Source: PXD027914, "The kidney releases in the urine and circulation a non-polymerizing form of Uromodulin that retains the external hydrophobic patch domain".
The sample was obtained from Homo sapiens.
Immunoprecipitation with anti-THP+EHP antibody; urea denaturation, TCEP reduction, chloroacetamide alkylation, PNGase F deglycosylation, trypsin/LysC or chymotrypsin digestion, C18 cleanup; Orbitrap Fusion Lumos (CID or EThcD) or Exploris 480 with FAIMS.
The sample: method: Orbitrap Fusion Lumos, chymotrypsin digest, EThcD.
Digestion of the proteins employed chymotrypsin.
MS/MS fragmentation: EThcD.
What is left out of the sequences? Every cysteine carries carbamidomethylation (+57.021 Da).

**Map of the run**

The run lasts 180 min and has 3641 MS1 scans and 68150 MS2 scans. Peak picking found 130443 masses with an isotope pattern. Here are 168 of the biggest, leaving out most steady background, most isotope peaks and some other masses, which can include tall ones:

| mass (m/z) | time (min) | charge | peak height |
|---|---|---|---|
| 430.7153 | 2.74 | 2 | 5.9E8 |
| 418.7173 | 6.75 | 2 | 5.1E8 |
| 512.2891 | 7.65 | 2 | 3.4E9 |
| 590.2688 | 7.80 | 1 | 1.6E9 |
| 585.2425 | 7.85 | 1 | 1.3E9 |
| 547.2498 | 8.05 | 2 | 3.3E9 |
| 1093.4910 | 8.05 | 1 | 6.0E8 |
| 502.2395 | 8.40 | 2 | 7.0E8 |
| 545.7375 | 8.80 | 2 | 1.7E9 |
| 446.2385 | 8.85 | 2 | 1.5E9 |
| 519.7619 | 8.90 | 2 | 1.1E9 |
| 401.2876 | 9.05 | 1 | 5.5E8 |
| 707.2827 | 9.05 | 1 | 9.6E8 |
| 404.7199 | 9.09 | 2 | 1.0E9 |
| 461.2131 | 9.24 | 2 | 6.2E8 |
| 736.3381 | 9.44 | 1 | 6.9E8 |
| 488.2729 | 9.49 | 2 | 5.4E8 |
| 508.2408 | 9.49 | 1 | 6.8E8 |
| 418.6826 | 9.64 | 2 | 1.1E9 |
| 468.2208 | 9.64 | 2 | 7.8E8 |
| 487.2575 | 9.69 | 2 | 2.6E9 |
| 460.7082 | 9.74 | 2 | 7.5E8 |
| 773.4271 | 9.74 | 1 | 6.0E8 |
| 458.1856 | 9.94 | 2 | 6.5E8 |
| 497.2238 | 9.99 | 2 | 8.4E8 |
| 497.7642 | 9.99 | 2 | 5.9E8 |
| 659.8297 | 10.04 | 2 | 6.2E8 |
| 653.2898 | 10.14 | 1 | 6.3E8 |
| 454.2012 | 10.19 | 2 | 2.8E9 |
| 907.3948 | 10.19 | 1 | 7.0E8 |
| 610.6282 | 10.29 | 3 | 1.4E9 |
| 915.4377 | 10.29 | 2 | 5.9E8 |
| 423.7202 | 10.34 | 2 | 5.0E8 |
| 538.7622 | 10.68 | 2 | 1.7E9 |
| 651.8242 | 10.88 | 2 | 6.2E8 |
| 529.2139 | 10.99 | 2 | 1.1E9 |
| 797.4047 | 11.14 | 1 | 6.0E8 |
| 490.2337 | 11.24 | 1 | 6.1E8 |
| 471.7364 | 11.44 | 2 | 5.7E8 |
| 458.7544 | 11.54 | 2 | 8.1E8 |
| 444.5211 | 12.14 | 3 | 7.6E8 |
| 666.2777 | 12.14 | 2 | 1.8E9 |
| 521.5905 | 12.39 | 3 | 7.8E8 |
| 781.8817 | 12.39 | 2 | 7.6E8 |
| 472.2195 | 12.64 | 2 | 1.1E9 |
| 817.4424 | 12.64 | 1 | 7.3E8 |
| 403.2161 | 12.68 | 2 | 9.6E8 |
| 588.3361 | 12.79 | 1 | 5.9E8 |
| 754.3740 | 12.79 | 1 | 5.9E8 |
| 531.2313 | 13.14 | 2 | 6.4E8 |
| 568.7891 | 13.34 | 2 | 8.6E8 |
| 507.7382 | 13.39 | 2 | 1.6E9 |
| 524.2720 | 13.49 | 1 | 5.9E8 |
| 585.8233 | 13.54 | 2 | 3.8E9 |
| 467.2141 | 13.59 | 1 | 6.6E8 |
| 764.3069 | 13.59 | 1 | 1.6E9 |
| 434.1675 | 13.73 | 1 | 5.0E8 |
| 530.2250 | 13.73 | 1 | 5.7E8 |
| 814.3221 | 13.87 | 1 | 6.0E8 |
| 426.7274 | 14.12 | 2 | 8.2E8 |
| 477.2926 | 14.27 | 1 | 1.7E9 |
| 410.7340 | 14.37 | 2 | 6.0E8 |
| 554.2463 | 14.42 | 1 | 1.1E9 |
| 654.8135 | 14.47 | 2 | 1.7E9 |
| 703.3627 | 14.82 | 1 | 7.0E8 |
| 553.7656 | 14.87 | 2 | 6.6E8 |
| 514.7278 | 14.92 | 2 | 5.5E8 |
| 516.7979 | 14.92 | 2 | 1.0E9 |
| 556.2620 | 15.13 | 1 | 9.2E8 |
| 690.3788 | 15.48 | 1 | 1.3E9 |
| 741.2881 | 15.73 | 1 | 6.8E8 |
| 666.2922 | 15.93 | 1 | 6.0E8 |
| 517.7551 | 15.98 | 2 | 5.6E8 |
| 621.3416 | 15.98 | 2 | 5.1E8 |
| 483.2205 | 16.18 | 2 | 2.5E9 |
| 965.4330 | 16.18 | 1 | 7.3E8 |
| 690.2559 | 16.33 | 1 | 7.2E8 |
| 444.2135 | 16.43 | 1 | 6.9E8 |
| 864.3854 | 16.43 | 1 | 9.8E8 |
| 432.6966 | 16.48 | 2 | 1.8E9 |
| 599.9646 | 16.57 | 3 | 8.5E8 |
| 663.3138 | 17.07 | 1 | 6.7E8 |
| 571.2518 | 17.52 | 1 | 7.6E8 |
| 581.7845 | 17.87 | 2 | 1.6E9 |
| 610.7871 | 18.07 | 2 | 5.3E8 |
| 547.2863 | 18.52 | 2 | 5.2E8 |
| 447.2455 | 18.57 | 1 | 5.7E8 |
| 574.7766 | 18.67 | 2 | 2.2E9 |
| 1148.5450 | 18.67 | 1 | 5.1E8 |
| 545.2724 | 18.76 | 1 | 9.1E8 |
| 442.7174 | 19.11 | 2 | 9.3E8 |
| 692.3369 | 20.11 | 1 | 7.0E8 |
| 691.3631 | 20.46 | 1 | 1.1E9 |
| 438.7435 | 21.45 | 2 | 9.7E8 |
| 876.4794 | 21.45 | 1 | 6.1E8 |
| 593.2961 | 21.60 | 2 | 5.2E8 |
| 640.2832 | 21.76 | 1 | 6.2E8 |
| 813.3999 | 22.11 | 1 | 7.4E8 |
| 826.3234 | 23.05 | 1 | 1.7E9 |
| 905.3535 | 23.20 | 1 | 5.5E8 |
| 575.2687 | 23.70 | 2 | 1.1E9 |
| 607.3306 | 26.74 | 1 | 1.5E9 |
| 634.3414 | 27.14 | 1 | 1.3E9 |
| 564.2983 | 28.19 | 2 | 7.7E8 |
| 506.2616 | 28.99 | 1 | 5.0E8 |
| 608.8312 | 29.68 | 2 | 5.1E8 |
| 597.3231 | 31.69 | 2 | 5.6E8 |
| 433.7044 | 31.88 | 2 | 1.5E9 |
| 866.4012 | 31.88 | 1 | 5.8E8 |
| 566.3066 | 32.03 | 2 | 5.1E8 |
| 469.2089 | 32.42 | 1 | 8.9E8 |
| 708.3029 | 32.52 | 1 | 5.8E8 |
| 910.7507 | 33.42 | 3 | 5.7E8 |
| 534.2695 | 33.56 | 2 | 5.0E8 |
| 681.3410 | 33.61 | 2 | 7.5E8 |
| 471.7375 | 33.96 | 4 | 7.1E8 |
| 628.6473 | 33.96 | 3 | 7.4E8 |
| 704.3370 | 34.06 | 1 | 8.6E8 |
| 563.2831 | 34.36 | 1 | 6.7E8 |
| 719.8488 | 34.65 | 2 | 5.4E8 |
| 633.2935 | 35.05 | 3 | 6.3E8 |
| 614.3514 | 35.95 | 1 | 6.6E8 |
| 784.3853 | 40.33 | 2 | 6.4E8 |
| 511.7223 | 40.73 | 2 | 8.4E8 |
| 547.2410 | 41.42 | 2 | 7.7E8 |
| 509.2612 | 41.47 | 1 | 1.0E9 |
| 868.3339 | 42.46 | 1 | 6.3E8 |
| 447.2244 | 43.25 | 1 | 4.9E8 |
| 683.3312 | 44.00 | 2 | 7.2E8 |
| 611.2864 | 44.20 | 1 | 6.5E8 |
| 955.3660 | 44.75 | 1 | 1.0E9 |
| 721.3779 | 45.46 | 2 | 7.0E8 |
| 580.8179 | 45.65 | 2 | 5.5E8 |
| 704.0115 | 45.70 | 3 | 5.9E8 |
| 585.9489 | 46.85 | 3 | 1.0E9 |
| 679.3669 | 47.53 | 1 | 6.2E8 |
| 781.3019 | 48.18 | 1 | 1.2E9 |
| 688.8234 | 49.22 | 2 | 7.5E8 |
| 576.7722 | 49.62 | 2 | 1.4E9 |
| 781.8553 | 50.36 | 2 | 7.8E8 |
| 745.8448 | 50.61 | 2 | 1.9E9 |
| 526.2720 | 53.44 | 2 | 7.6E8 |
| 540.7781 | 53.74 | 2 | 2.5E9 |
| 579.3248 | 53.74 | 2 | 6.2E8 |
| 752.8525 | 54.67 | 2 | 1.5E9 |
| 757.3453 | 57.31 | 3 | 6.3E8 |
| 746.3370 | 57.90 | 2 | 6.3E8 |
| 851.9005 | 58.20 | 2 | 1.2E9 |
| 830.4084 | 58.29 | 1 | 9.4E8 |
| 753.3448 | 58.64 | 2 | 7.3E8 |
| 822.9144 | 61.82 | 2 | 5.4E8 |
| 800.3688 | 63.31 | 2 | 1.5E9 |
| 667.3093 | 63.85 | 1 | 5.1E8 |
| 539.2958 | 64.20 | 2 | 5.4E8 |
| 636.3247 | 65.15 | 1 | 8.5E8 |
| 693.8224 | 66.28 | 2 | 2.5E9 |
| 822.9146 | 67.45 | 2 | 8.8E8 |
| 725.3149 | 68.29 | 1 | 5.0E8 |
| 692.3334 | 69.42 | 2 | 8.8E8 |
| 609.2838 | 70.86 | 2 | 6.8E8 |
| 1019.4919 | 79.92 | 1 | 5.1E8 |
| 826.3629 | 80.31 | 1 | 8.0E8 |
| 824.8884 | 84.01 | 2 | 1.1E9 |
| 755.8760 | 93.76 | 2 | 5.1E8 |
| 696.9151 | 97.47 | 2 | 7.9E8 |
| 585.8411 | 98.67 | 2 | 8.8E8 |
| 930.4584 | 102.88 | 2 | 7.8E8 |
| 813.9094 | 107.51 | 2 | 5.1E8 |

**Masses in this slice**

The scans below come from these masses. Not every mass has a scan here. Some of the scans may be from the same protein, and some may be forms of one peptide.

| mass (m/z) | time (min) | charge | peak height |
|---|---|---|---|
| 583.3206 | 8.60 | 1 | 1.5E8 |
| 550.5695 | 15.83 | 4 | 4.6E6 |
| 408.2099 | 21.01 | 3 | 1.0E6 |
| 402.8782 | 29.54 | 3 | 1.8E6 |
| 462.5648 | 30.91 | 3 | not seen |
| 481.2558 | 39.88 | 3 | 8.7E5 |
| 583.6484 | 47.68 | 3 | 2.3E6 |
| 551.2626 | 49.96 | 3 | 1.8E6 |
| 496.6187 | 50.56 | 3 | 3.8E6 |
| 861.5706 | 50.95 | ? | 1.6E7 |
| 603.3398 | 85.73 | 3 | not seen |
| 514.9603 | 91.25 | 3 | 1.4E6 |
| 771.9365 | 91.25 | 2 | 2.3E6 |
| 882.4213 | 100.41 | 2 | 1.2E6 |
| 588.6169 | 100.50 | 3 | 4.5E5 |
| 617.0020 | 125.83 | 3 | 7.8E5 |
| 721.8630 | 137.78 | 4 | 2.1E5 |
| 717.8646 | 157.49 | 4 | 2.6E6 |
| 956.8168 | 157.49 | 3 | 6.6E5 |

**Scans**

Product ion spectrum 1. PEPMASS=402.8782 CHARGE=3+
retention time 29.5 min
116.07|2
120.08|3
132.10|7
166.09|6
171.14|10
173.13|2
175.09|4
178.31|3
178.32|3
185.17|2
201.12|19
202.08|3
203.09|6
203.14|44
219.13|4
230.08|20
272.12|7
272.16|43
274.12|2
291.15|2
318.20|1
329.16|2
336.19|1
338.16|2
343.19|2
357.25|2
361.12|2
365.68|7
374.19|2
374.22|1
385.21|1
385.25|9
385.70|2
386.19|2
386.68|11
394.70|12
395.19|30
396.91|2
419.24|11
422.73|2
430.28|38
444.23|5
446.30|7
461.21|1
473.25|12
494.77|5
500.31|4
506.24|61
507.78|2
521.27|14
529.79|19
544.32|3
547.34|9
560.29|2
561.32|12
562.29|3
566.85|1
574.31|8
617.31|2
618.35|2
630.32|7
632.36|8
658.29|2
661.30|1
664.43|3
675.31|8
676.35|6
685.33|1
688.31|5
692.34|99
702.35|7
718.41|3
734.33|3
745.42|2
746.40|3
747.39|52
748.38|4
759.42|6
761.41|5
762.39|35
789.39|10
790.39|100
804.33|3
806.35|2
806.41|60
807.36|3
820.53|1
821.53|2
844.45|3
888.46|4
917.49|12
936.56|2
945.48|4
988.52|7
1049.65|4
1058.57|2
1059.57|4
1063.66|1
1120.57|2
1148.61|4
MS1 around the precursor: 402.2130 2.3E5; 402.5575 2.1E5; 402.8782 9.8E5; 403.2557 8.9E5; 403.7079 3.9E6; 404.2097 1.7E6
Peak identities: 120.08 is immonium F | 166.09 is y1 | 175.09 is a2 | 203.09 is b2 | 274.12 is b3 | 291.15 is c3 | 336.19 is y3 | 395.19 is z7++ | 419.24 is c4 | 473.25 is c9++ | 494.77 is z9++ | 521.27 is b10++ | 529.79 is c10++ | 547.34 is c5 | 560.29 is z10++ | 562.29 is y5 | 661.30 is z6 | 759.42 is c7 | 789.39 is z7 | 888.46 is c8 | 917.49 is z8 | 945.48 is c9 | 988.52 is z9 | 1058.57 is c10 | 1120.57 is z10+H
Proposed sequence: AMAKKDPEGLF
Estimated confidence: 99%

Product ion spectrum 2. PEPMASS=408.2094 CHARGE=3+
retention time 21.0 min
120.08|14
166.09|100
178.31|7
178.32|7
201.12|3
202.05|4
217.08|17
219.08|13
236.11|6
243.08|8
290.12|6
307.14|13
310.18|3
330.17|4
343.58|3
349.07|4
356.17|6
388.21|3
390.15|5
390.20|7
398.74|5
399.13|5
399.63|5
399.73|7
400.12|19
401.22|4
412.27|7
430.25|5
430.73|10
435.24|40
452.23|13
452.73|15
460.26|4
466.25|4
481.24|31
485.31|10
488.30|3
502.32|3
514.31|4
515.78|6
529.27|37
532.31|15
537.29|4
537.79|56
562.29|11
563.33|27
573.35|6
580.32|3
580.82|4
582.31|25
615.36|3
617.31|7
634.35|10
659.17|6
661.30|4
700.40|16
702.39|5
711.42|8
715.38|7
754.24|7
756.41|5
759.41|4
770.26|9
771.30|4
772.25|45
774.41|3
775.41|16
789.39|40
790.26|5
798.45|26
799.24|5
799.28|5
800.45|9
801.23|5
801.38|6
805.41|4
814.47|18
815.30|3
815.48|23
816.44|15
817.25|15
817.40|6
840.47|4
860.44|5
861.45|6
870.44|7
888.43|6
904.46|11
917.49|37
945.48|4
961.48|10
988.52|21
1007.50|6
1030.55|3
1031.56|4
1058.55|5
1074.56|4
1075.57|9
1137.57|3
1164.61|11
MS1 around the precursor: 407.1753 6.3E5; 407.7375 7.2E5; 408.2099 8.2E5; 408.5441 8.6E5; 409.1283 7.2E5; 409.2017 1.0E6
Relative to scan 1, this peptide measures about 15.99 Da heavier. The peaks in common include that scan's y1, y5, z6, z7, z8 and z9. Moved by the same mass, divided by the ion's charge: that scan's b2 to 219.08, b3 to 290.12, b10++ to 529.27, c3 to 307.14, c4 to 435.24.
Peak identities: 120.08 is immonium F | 166.09 is y1 | 219.08 is b2 | 236.11 is c2 | 290.12 is b3 | 307.14 is c3 | 388.21 is c7++ | 435.24 is c4 | 452.73 is c8++ | 481.24 is c9++ | 529.27 is b10++ | 537.79 is c10++ | 562.29 is y5 | 563.33 is c5 | 661.30 is z6 | 774.41 is c7-H | 775.41 is c7 | 789.39 is z7 | 805.41 is y7 | 904.46 is c8 | 917.49 is z8 | 961.48 is c9 | 988.52 is z9 | 1074.56 is c10
Proposed sequence: AM[+15.9949]AKKDPEGLF
Estimated confidence: 99%

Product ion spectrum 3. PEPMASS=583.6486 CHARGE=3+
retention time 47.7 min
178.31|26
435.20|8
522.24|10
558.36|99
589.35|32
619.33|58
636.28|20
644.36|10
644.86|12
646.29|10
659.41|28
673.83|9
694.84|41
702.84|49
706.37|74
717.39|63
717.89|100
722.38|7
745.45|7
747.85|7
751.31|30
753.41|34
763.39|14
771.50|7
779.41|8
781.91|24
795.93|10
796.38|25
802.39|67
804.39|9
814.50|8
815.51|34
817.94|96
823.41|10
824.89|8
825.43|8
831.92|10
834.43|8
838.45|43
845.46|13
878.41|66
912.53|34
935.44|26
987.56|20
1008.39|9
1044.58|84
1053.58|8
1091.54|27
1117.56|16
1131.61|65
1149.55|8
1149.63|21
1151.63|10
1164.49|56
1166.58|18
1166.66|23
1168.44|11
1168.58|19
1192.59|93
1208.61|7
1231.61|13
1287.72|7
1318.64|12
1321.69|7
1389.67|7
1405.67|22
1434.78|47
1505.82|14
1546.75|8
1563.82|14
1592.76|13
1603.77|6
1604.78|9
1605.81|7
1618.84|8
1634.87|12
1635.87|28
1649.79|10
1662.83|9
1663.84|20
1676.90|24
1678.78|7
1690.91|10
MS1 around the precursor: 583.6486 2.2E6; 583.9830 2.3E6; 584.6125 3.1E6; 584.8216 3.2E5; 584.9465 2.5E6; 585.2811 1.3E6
Peak identities: 558.36 is c5 | 619.33 is z5 | 644.36 is c12++ | 644.86 is c12++ M+1 | 659.41 is c6 | 706.37 is z6 | 717.39 is z13++ | 717.89 is c13++ | 722.38 is y6 | 753.41 is c14++ | 763.39 is z7 | 779.41 is y7 | 781.91 is z14++ | 814.50 is c7-H | 815.51 is c7 | 817.94 is c15++ | 838.45 is z15++ | 878.41 is z8 | 935.44 is z9 | 987.56 is c9 | 1044.58 is c10 | 1091.54 is z10 | 1131.61 is c11 | 1192.59 is z11 | 1208.61 is y11 | 1287.72 is c12 | 1321.69 is z12+H | 1434.78 is c13 | 1505.82 is c14 | 1563.82 is z14+H | 1634.87 is c15 | 1676.90 is z15+H
Proposed sequence: GLEIKTRGDGSRFAEL
Estimated confidence: 99%

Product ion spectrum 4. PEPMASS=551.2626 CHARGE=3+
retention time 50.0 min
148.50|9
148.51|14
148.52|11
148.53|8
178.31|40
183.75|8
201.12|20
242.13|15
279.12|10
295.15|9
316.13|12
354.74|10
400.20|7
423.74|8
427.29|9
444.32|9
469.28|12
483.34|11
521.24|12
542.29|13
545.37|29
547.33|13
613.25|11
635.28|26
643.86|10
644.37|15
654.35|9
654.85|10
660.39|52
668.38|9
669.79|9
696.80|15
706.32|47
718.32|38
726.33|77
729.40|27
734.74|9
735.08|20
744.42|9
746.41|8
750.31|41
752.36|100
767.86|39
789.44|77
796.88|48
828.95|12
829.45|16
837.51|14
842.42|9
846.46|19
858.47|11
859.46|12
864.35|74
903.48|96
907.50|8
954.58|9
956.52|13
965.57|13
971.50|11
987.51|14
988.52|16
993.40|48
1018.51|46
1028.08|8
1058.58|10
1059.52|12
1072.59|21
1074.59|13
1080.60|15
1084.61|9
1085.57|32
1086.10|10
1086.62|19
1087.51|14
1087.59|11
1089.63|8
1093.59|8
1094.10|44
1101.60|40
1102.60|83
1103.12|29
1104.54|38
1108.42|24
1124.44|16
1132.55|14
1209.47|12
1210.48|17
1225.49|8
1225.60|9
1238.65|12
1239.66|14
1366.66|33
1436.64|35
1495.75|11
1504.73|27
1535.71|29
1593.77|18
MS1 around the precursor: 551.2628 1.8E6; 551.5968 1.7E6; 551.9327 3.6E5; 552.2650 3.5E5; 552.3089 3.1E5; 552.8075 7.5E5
Peak identities: 201.12 is b2 | 400.20 is y3 | 427.29 is b4 | 444.32 is c4 | 521.24 is z4 | 545.37 is c5 | 613.25 is y10++ | 635.28 is z5 | 660.39 is c6 | 669.79 is y11++ | 718.32 is z12++ | 726.33 is y12++ | 750.31 is z6 | 752.36 is c13++ | 767.86 is z13++ | 789.44 is c7 | 864.35 is z7 | 903.48 is c8 | 993.40 is z8 | 1018.51 is c9 | 1108.42 is z9 | 1124.44 is y9 | 1132.55 is c10 | 1209.47 is z10 | 1210.48 is z10+H | 1225.49 is y10 | 1366.66 is c12 | 1436.64 is z12+H | 1535.71 is z13+H
Proposed sequence: TVLITDENDNHPHF
Estimated confidence: 99%

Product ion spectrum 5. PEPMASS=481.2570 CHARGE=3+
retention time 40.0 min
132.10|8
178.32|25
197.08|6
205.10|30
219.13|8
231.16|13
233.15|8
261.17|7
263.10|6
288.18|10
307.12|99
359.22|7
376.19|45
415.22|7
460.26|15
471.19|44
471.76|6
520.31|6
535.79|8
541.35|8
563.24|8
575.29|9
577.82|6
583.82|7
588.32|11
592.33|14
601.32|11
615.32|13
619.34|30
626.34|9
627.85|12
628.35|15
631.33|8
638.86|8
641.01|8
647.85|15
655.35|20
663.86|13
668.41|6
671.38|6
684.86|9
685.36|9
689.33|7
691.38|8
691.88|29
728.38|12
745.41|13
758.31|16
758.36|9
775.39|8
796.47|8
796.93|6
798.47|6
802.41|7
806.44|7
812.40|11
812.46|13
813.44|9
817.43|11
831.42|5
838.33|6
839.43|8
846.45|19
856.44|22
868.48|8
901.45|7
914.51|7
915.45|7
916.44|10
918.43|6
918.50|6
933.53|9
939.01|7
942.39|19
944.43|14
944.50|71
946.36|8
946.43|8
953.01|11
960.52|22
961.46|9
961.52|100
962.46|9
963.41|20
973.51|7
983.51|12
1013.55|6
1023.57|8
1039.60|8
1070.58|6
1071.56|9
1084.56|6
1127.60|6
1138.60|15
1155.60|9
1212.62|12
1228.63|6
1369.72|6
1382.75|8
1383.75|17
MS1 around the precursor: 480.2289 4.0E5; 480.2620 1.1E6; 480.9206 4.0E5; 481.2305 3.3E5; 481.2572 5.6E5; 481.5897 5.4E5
Peak identities: 205.10 is y1 | 231.16 is c2 | 288.18 is c3 | 359.22 is c4 | 460.26 is c5 | 535.79 is c11++ | 575.29 is c6 | 583.82 is b12++ | 592.33 is c12++ | 619.34 is b13++ | 626.34 is z6 | 627.85 is c13++ | 628.35 is c13++ M+1 | 684.86 is z13++ | 685.36 is z13++ M+1 | 689.33 is c7 | 817.43 is c8 | 868.48 is z8 | 983.51 is z9 | 1070.58 is c11 | 1084.56 is z10 | 1155.60 is z11 | 1212.62 is z12 | 1228.63 is y12 | 1369.72 is z13+H
Proposed sequence: GRGATDNKGPVLAW
Estimated confidence: 99%

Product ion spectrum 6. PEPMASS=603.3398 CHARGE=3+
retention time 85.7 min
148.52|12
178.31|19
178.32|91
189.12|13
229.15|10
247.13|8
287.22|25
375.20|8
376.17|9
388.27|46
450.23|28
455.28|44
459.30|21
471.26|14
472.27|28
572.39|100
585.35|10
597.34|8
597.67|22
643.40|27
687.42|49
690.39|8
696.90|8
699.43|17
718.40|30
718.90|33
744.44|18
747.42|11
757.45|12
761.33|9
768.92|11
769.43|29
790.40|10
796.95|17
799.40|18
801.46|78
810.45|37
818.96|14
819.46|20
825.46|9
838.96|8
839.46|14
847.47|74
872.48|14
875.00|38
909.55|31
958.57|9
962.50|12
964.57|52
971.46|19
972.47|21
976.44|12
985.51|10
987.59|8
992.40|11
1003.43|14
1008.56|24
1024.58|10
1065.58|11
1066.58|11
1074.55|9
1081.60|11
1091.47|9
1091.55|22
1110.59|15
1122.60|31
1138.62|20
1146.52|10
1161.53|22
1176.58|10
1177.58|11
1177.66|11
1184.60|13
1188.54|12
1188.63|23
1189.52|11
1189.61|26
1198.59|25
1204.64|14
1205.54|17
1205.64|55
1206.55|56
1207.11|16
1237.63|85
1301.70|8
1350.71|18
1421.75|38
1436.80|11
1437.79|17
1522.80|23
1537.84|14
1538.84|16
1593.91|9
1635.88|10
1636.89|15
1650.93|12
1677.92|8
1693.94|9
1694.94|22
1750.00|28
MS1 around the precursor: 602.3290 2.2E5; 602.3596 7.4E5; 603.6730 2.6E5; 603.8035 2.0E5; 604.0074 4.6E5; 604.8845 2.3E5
Peak identities: 189.12 is y2 | 287.22 is c2 | 388.27 is c3 | 450.23 is b9++ | 455.28 is y9++ | 459.30 is c4 | 572.39 is c5 | 597.34 is parent-H2O+++ | 687.42 is c6 | 690.39 is c13++ | 699.43 is z7 | 718.90 is c14++ | 744.44 is c7 | 769.43 is c15++ | 801.46 is c8 | 810.45 is b16++ | 818.96 is c16++ | 819.46 is c16++ M+1 | 838.96 is b17++ | 839.46 is b17++ M+1 | 847.47 is c17++ | 909.55 is y9 | 1008.56 is z10 | 1024.58 is y10 | 1065.58 is z11 | 1066.58 is z11 M+1 | 1081.60 is y11 | 1110.59 is c11 | 1122.60 is z12 | 1138.62 is y12 | 1237.63 is z13 | 1350.71 is z14 | 1421.75 is z15 | 1436.80 is c14 | 1437.79 is c14 M+1 | 1522.80 is z16 | 1537.84 is c15 | 1538.84 is c15 M+1 | 1635.88 is z17 | 1636.89 is z17+H | 1693.94 is c17
Proposed sequence: RITALDGGDPPRLGTVGL
Estimated confidence: 99%

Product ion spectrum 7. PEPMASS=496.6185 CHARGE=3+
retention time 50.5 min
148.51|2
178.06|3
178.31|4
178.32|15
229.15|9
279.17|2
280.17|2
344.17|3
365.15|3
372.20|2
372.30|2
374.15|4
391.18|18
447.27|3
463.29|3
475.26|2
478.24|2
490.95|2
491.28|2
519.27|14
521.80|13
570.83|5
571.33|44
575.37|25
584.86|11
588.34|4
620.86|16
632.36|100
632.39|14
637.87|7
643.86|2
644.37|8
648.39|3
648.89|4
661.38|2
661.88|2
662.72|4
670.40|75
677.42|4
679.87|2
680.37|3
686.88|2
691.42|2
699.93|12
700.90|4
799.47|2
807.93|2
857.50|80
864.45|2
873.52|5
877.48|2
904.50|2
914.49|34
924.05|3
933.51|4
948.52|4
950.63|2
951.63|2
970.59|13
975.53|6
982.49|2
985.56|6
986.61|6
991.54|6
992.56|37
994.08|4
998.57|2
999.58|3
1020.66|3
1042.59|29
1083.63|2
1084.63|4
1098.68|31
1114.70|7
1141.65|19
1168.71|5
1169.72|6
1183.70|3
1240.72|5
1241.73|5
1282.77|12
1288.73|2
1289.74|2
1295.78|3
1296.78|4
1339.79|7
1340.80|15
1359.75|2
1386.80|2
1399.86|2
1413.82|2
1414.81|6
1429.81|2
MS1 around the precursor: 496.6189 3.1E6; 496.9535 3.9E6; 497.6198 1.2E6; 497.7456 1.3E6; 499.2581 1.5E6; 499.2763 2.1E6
Peak identities: 372.20 is b6++ | 374.15 is b3 | 391.18 is c3 | 447.27 is z4 | 463.29 is y4 | 490.95 is parent-NH3+++ | 491.28 is parent-NH3+++ M+1 | 519.27 is c4 | 521.80 is c9++ | 571.33 is c10++ | 575.37 is z5 | 620.86 is c11++ | 632.36 is c5 | 632.39 is z6 | 637.87 is y11++ | 661.88 is b12++ | 670.40 is c12++ | 686.88 is z12++ | 857.50 is z8 | 873.52 is y8 | 914.49 is c8 | 970.59 is z9 | 986.61 is y9 | 1042.59 is c9 | 1098.68 is z10 | 1114.70 is y10 | 1141.65 is c10 | 1240.72 is c11 | 1241.73 is c11 M+1 | 1339.79 is c12
Proposed sequence: VNCKIQPGKVVVF
Estimated confidence: 99%

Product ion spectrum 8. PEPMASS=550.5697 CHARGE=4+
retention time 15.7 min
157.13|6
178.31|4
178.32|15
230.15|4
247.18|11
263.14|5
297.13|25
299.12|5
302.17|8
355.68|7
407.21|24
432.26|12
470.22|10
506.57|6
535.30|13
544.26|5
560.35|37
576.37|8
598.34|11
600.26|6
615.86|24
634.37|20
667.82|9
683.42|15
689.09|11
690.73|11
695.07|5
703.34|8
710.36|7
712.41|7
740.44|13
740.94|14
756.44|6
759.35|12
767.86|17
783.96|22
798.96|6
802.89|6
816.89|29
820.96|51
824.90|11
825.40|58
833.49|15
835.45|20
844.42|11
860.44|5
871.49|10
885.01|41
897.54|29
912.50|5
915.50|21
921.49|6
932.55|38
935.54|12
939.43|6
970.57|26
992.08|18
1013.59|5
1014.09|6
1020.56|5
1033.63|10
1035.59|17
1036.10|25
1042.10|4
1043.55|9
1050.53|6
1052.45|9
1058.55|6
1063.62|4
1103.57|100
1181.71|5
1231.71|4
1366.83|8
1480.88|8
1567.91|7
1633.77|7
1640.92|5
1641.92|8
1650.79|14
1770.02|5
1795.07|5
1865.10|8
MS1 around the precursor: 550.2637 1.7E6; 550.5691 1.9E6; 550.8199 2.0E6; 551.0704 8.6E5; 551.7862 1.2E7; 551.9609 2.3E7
Peak identities: no assignments
Proposed sequence: unassigned

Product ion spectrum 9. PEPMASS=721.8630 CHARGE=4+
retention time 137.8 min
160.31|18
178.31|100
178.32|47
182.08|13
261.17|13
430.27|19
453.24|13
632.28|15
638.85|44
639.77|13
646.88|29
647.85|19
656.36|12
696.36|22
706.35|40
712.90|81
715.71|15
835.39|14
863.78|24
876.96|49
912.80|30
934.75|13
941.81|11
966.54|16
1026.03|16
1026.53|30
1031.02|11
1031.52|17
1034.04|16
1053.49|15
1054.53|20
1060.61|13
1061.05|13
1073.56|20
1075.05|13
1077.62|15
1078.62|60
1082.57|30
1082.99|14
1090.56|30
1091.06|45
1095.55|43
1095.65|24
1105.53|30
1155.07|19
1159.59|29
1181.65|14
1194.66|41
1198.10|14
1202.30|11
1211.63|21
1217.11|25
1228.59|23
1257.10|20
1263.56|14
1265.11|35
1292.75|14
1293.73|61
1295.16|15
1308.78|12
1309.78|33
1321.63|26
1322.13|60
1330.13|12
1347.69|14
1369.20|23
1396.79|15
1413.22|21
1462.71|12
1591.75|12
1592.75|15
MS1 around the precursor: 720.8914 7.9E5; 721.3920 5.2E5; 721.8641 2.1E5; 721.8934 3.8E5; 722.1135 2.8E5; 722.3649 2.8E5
Peak identities: 430.27 is c4 | 453.24 is z3 | 647.85 is z10++ | 696.36 is z5 | 706.35 is c6 | 835.39 is c7 | 863.78 is c23+++ | 876.96 is y14++ | 912.80 is c24+++ | 1026.03 is z18++ | 1026.53 is z18++ M+1 | 1031.02 is c19++ | 1031.52 is c19++ M+1 | 1034.04 is y18++ | 1090.56 is z19++ | 1091.06 is z19++ M+1 | 1095.55 is c20++ | 1155.07 is z20++ | 1159.59 is c21++ | 1217.11 is c22++ | 1228.59 is z21++ | 1257.10 is z22++ | 1265.11 is y22++ | 1295.16 is c23++ | 1321.63 is z23++ | 1322.13 is z23++ M+1 | 1462.71 is c14 | 1591.75 is c15 | 1592.75 is c15 M+1
Proposed sequence: IIEGM[+15.9949]EEAGSVALEELVEKEKDRFF
Estimated confidence: 99%

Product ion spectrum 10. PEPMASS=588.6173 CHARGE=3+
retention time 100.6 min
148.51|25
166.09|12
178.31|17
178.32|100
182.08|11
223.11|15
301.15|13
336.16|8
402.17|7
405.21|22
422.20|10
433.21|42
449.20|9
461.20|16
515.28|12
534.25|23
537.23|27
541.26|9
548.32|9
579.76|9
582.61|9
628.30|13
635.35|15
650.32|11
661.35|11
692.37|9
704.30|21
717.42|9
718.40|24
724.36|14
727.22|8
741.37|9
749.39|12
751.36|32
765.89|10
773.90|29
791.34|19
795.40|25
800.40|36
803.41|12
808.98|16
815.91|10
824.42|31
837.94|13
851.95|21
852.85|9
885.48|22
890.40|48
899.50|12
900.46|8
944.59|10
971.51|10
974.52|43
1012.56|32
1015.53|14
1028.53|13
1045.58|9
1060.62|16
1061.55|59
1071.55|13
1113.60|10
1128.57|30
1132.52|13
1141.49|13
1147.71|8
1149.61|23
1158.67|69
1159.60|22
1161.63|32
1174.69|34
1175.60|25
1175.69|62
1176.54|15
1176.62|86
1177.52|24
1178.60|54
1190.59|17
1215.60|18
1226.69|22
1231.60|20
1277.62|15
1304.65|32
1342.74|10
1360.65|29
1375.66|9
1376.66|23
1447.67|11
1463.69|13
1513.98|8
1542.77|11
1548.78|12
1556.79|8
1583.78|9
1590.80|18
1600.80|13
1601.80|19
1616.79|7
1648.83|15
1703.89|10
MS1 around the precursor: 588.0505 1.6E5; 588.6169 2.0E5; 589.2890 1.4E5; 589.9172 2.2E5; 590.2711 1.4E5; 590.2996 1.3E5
Peak identities: 182.08 is y1 | 301.15 is b3 | 336.16 is y3 | 405.21 is c4 | 433.21 is y4 | 534.25 is c5 | 582.61 is parent-H2O+++ | 704.30 is z7 | 791.34 is z8 | 890.40 is z9 | 974.52 is c9 | 1061.55 is c10 | 1190.59 is c11 | 1231.60 is z12 | 1277.62 is c12 | 1360.65 is z13 | 1376.66 is y13 | 1447.67 is z14 | 1463.69 is y14 | 1542.77 is c15
Proposed sequence: SVNSELVEVSESAPPGY
Estimated confidence: 99%

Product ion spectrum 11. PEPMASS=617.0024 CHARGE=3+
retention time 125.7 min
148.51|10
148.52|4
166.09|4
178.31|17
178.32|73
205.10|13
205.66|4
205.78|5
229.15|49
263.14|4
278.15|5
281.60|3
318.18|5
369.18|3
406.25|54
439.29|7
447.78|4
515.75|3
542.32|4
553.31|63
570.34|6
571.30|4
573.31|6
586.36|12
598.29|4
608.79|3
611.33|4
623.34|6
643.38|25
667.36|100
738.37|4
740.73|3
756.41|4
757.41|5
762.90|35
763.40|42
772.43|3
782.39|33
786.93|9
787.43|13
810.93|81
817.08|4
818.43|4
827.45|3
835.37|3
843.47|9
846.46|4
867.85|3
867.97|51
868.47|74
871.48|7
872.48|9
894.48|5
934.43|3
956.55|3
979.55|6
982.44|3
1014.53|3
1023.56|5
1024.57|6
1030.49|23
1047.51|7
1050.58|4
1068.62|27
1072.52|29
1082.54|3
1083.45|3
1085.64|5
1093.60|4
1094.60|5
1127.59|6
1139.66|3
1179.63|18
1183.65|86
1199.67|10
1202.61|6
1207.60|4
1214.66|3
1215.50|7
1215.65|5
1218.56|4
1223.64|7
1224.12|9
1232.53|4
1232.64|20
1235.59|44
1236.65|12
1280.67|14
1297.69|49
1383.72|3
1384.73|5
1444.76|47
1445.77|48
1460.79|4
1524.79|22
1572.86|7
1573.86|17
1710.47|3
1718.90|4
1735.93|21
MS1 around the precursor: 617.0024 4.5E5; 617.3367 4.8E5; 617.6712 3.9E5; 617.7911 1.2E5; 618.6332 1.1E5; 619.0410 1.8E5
Peak identities: 205.10 is int GF | 229.15 is y2 | 278.15 is c2 | 406.25 is c3 | 439.29 is y4 | 553.31 is c4 | 570.34 is z5 | 586.36 is y5 | 611.33 is parent-NH3+++ | 643.38 is y6 | 667.36 is c5 | 756.41 is z7 | 757.41 is z7+H | 762.90 is c13++ | 763.40 is c13++ M+1 | 772.43 is y7 | 782.39 is c6 | 786.93 is z14++ | 787.43 is z14++ M+1 | 810.93 is b14++ | 827.45 is z8 | 843.47 is y8 | 867.97 is c15++ | 868.47 is c15++ M+1 | 956.55 is y9 | 1023.56 is c8 | 1024.57 is c8 M+1 | 1068.62 is z10 | 1093.60 is c9-H | 1094.60 is c9 | 1183.65 is z11 | 1199.67 is y11 | 1223.64 is c10 | 1280.67 is c11 | 1297.69 is z12 | 1444.76 is z13 | 1445.77 is z13+H | 1460.79 is y13 | 1524.79 is c13 | 1572.86 is z14 | 1573.86 is z14+H
Proposed sequence: YPKFNDKLAEGFPLPL
Estimated confidence: 99%

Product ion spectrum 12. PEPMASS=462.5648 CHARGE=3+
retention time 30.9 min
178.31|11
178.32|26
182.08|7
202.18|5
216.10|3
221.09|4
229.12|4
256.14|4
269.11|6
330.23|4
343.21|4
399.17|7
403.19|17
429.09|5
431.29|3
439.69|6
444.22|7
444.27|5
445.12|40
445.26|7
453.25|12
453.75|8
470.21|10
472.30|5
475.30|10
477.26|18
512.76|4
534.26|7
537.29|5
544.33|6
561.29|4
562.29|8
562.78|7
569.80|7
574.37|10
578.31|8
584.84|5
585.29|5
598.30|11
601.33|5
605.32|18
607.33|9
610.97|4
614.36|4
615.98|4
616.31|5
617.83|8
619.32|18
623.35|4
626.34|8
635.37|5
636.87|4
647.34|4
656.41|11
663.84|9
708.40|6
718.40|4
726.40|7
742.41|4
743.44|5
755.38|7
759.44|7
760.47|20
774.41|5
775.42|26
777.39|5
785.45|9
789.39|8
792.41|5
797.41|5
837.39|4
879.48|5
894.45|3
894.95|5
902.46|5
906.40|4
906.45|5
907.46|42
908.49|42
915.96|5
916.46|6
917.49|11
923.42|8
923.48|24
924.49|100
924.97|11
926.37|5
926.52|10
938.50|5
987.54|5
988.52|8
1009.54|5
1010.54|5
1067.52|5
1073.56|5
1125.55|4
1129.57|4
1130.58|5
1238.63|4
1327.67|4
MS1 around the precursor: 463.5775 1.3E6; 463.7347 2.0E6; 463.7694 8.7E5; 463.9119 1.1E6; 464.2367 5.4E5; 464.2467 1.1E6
Relative to scan 2, the neutral mass is about 163.07 Da heavier. Recurring here: that scan's y5, z7, z8 and z9. Shifted by that mass: that scan's c2 to 399.17 (c3 here), c3 to 470.21 (c4 here), c4 to 598.30 (c5 here), c5 to 726.40 (c6 here), c8 to 1067.52 (c9 here).
Peak identities: 399.17 is c3 | 470.21 is c4 | 534.26 is c9++ | 562.29 is y5 | 562.78 is c10++ | 598.30 is c5 | 619.32 is c11++ | 726.40 is c6 | 789.39 is z7 | 917.49 is z8 | 988.52 is z9 | 1067.52 is c9
Proposed sequence: YAM[+15.9949]AKKDPEGLF
Estimated confidence: 90%

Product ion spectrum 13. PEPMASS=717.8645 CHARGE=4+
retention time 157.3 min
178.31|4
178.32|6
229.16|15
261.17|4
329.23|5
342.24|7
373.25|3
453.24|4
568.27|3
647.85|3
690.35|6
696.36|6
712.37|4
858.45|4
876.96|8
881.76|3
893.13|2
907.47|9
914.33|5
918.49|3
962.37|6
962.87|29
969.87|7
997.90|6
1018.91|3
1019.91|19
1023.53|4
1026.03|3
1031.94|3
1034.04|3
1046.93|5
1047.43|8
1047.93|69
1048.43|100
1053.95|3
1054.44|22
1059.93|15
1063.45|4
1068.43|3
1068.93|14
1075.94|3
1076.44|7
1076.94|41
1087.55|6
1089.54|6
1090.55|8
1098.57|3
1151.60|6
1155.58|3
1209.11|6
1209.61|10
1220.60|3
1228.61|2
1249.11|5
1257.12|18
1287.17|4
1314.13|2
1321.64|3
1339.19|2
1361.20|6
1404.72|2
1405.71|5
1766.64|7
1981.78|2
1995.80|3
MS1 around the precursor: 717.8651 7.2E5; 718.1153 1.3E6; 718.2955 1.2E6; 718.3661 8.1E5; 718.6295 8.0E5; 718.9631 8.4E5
Against scan 9, this peptide measures about 15.99 Da lighter. The peaks in common include scan 9's y14++, y18++, z3, z5, z10++, z18++ and z19++. Moved by the same mass, divided by the ion's charge: that scan's c6 to 690.35, c20++ to 1087.55, c21++ to 1151.60, c22++ to 1209.11, c23++ to 1287.17.
Peak identities: 373.25 is c3 | 453.24 is z3 | 568.27 is z4 | 647.85 is z10++ | 690.35 is c6 | 696.36 is z5 | 712.37 is y5 | 858.45 is c23+++ | 876.96 is y14++ | 907.47 is c24+++ | 918.49 is z15++ | 1026.03 is z18++ | 1034.04 is y18++ | 1087.55 is c20++ | 1090.55 is z19++ | 1098.57 is y8 | 1151.60 is c21++ | 1209.11 is c22++ | 1209.61 is c22++ M+1 | 1220.60 is z21++ | 1228.61 is y21++ | 1249.11 is z22++ | 1257.12 is y22++ | 1287.17 is c23++ | 1321.64 is y23++
Proposed sequence: IIEGMEEAGSVALEELVEKEKDRFF
Estimated confidence: 99%

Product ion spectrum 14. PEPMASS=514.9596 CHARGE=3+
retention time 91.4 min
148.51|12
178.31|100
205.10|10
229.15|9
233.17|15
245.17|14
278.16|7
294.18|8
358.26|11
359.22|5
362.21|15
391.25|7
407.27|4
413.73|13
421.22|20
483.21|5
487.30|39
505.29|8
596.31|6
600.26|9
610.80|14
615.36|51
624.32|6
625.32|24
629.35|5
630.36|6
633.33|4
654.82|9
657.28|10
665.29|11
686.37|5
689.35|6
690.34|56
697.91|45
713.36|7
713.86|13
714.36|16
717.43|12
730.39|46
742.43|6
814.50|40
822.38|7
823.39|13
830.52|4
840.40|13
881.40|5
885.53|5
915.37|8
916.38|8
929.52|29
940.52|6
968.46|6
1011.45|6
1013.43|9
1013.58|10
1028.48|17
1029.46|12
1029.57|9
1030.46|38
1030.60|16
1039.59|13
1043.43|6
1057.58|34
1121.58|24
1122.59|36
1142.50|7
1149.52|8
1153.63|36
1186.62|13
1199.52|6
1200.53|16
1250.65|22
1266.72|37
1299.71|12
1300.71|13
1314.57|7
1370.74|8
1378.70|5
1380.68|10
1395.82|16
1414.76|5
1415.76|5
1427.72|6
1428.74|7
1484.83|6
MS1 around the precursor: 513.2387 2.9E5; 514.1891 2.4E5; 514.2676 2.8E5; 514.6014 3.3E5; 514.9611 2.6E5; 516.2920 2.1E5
Peak identities: 245.17 is c2 | 278.16 is z2 | 294.18 is y2 | 358.26 is c3 | 359.22 is y6++ | 391.25 is z3 | 407.27 is y3 | 413.73 is b7++ | 487.30 is c4 | 505.29 is z4 | 615.36 is c5 | 697.91 is c12++ | 713.36 is b6 | 717.43 is y6 | 730.39 is c6 | 814.50 is z7 | 830.52 is y7 | 929.52 is z8 | 940.52 is c8 | 1039.59 is c9 | 1057.58 is z9 | 1153.63 is c10 | 1186.62 is z10 | 1266.72 is c11 | 1299.71 is z11 | 1300.71 is z11+H | 1370.74 is z12
Proposed sequence: RALEQDLPVNIKF
Estimated confidence: 99%

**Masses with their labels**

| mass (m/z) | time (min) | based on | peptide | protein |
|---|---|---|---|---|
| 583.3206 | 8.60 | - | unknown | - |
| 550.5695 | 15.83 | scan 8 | unknown | - |
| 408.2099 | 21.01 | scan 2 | AM[+15.9949]AKKDPEGLF | RBP4 |
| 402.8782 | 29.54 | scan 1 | AMAKKDPEGLF | RBP4 |
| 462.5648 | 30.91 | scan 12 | YAM[+15.9949]AKKDPEGLF | RBP4 |
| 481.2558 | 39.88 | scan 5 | GRGATDNKGPVLAW | CNDP1 |
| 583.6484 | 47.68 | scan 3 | GLEIKTRGDGSRFAEL | PCDH19 |
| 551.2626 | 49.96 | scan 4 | TVLITDENDNHPHF | PCDH19 |
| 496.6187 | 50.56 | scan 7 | VNCKIQPGKVVVF | GLRX |
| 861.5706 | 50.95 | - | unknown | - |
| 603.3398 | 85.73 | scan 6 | RITALDGGDPPRLGTVGL | PCDH19 |
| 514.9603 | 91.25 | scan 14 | RALEQDLPVNIKF | CNDP1 |
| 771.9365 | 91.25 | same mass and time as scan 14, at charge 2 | RALEQDLPVNIKF | CNDP1 |
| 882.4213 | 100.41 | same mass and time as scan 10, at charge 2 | SVNSELVEVSESAPPGY | PCDH19 |
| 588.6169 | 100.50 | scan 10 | SVNSELVEVSESAPPGY | PCDH19 |
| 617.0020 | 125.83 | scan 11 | YPKFNDKLAEGFPLPL | LBP |
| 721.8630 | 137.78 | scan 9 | IIEGM[+15.9949]EEAGSVALEELVEKEKDRFF | CNDP1 |
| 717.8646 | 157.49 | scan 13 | IIEGMEEAGSVALEELVEKEKDRFF | CNDP1 |
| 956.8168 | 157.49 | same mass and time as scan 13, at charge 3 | IIEGMEEAGSVALEELVEKEKDRFF | CNDP1 |

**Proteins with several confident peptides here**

- Scans 1, 2 and 12: 2 peptides of Retinol-binding protein 4 (RBP4, P02753). These scans cover residues 43-54 of its 201 residues.
- Scans 3, 4, 6 and 10: 4 peptides of Protocadherin-19 (PCDH19, Q8TAB3). These scans cover residues 175-190, 207-224, 350-366 and 440-453 of its 1148 residues.
- Scans 5, 9, 13 and 14: 3 peptides of Beta-Ala-His dipeptidase (CNDP1, Q96KN2). These scans cover residues 160-173 and 181-218 of its 507 residues.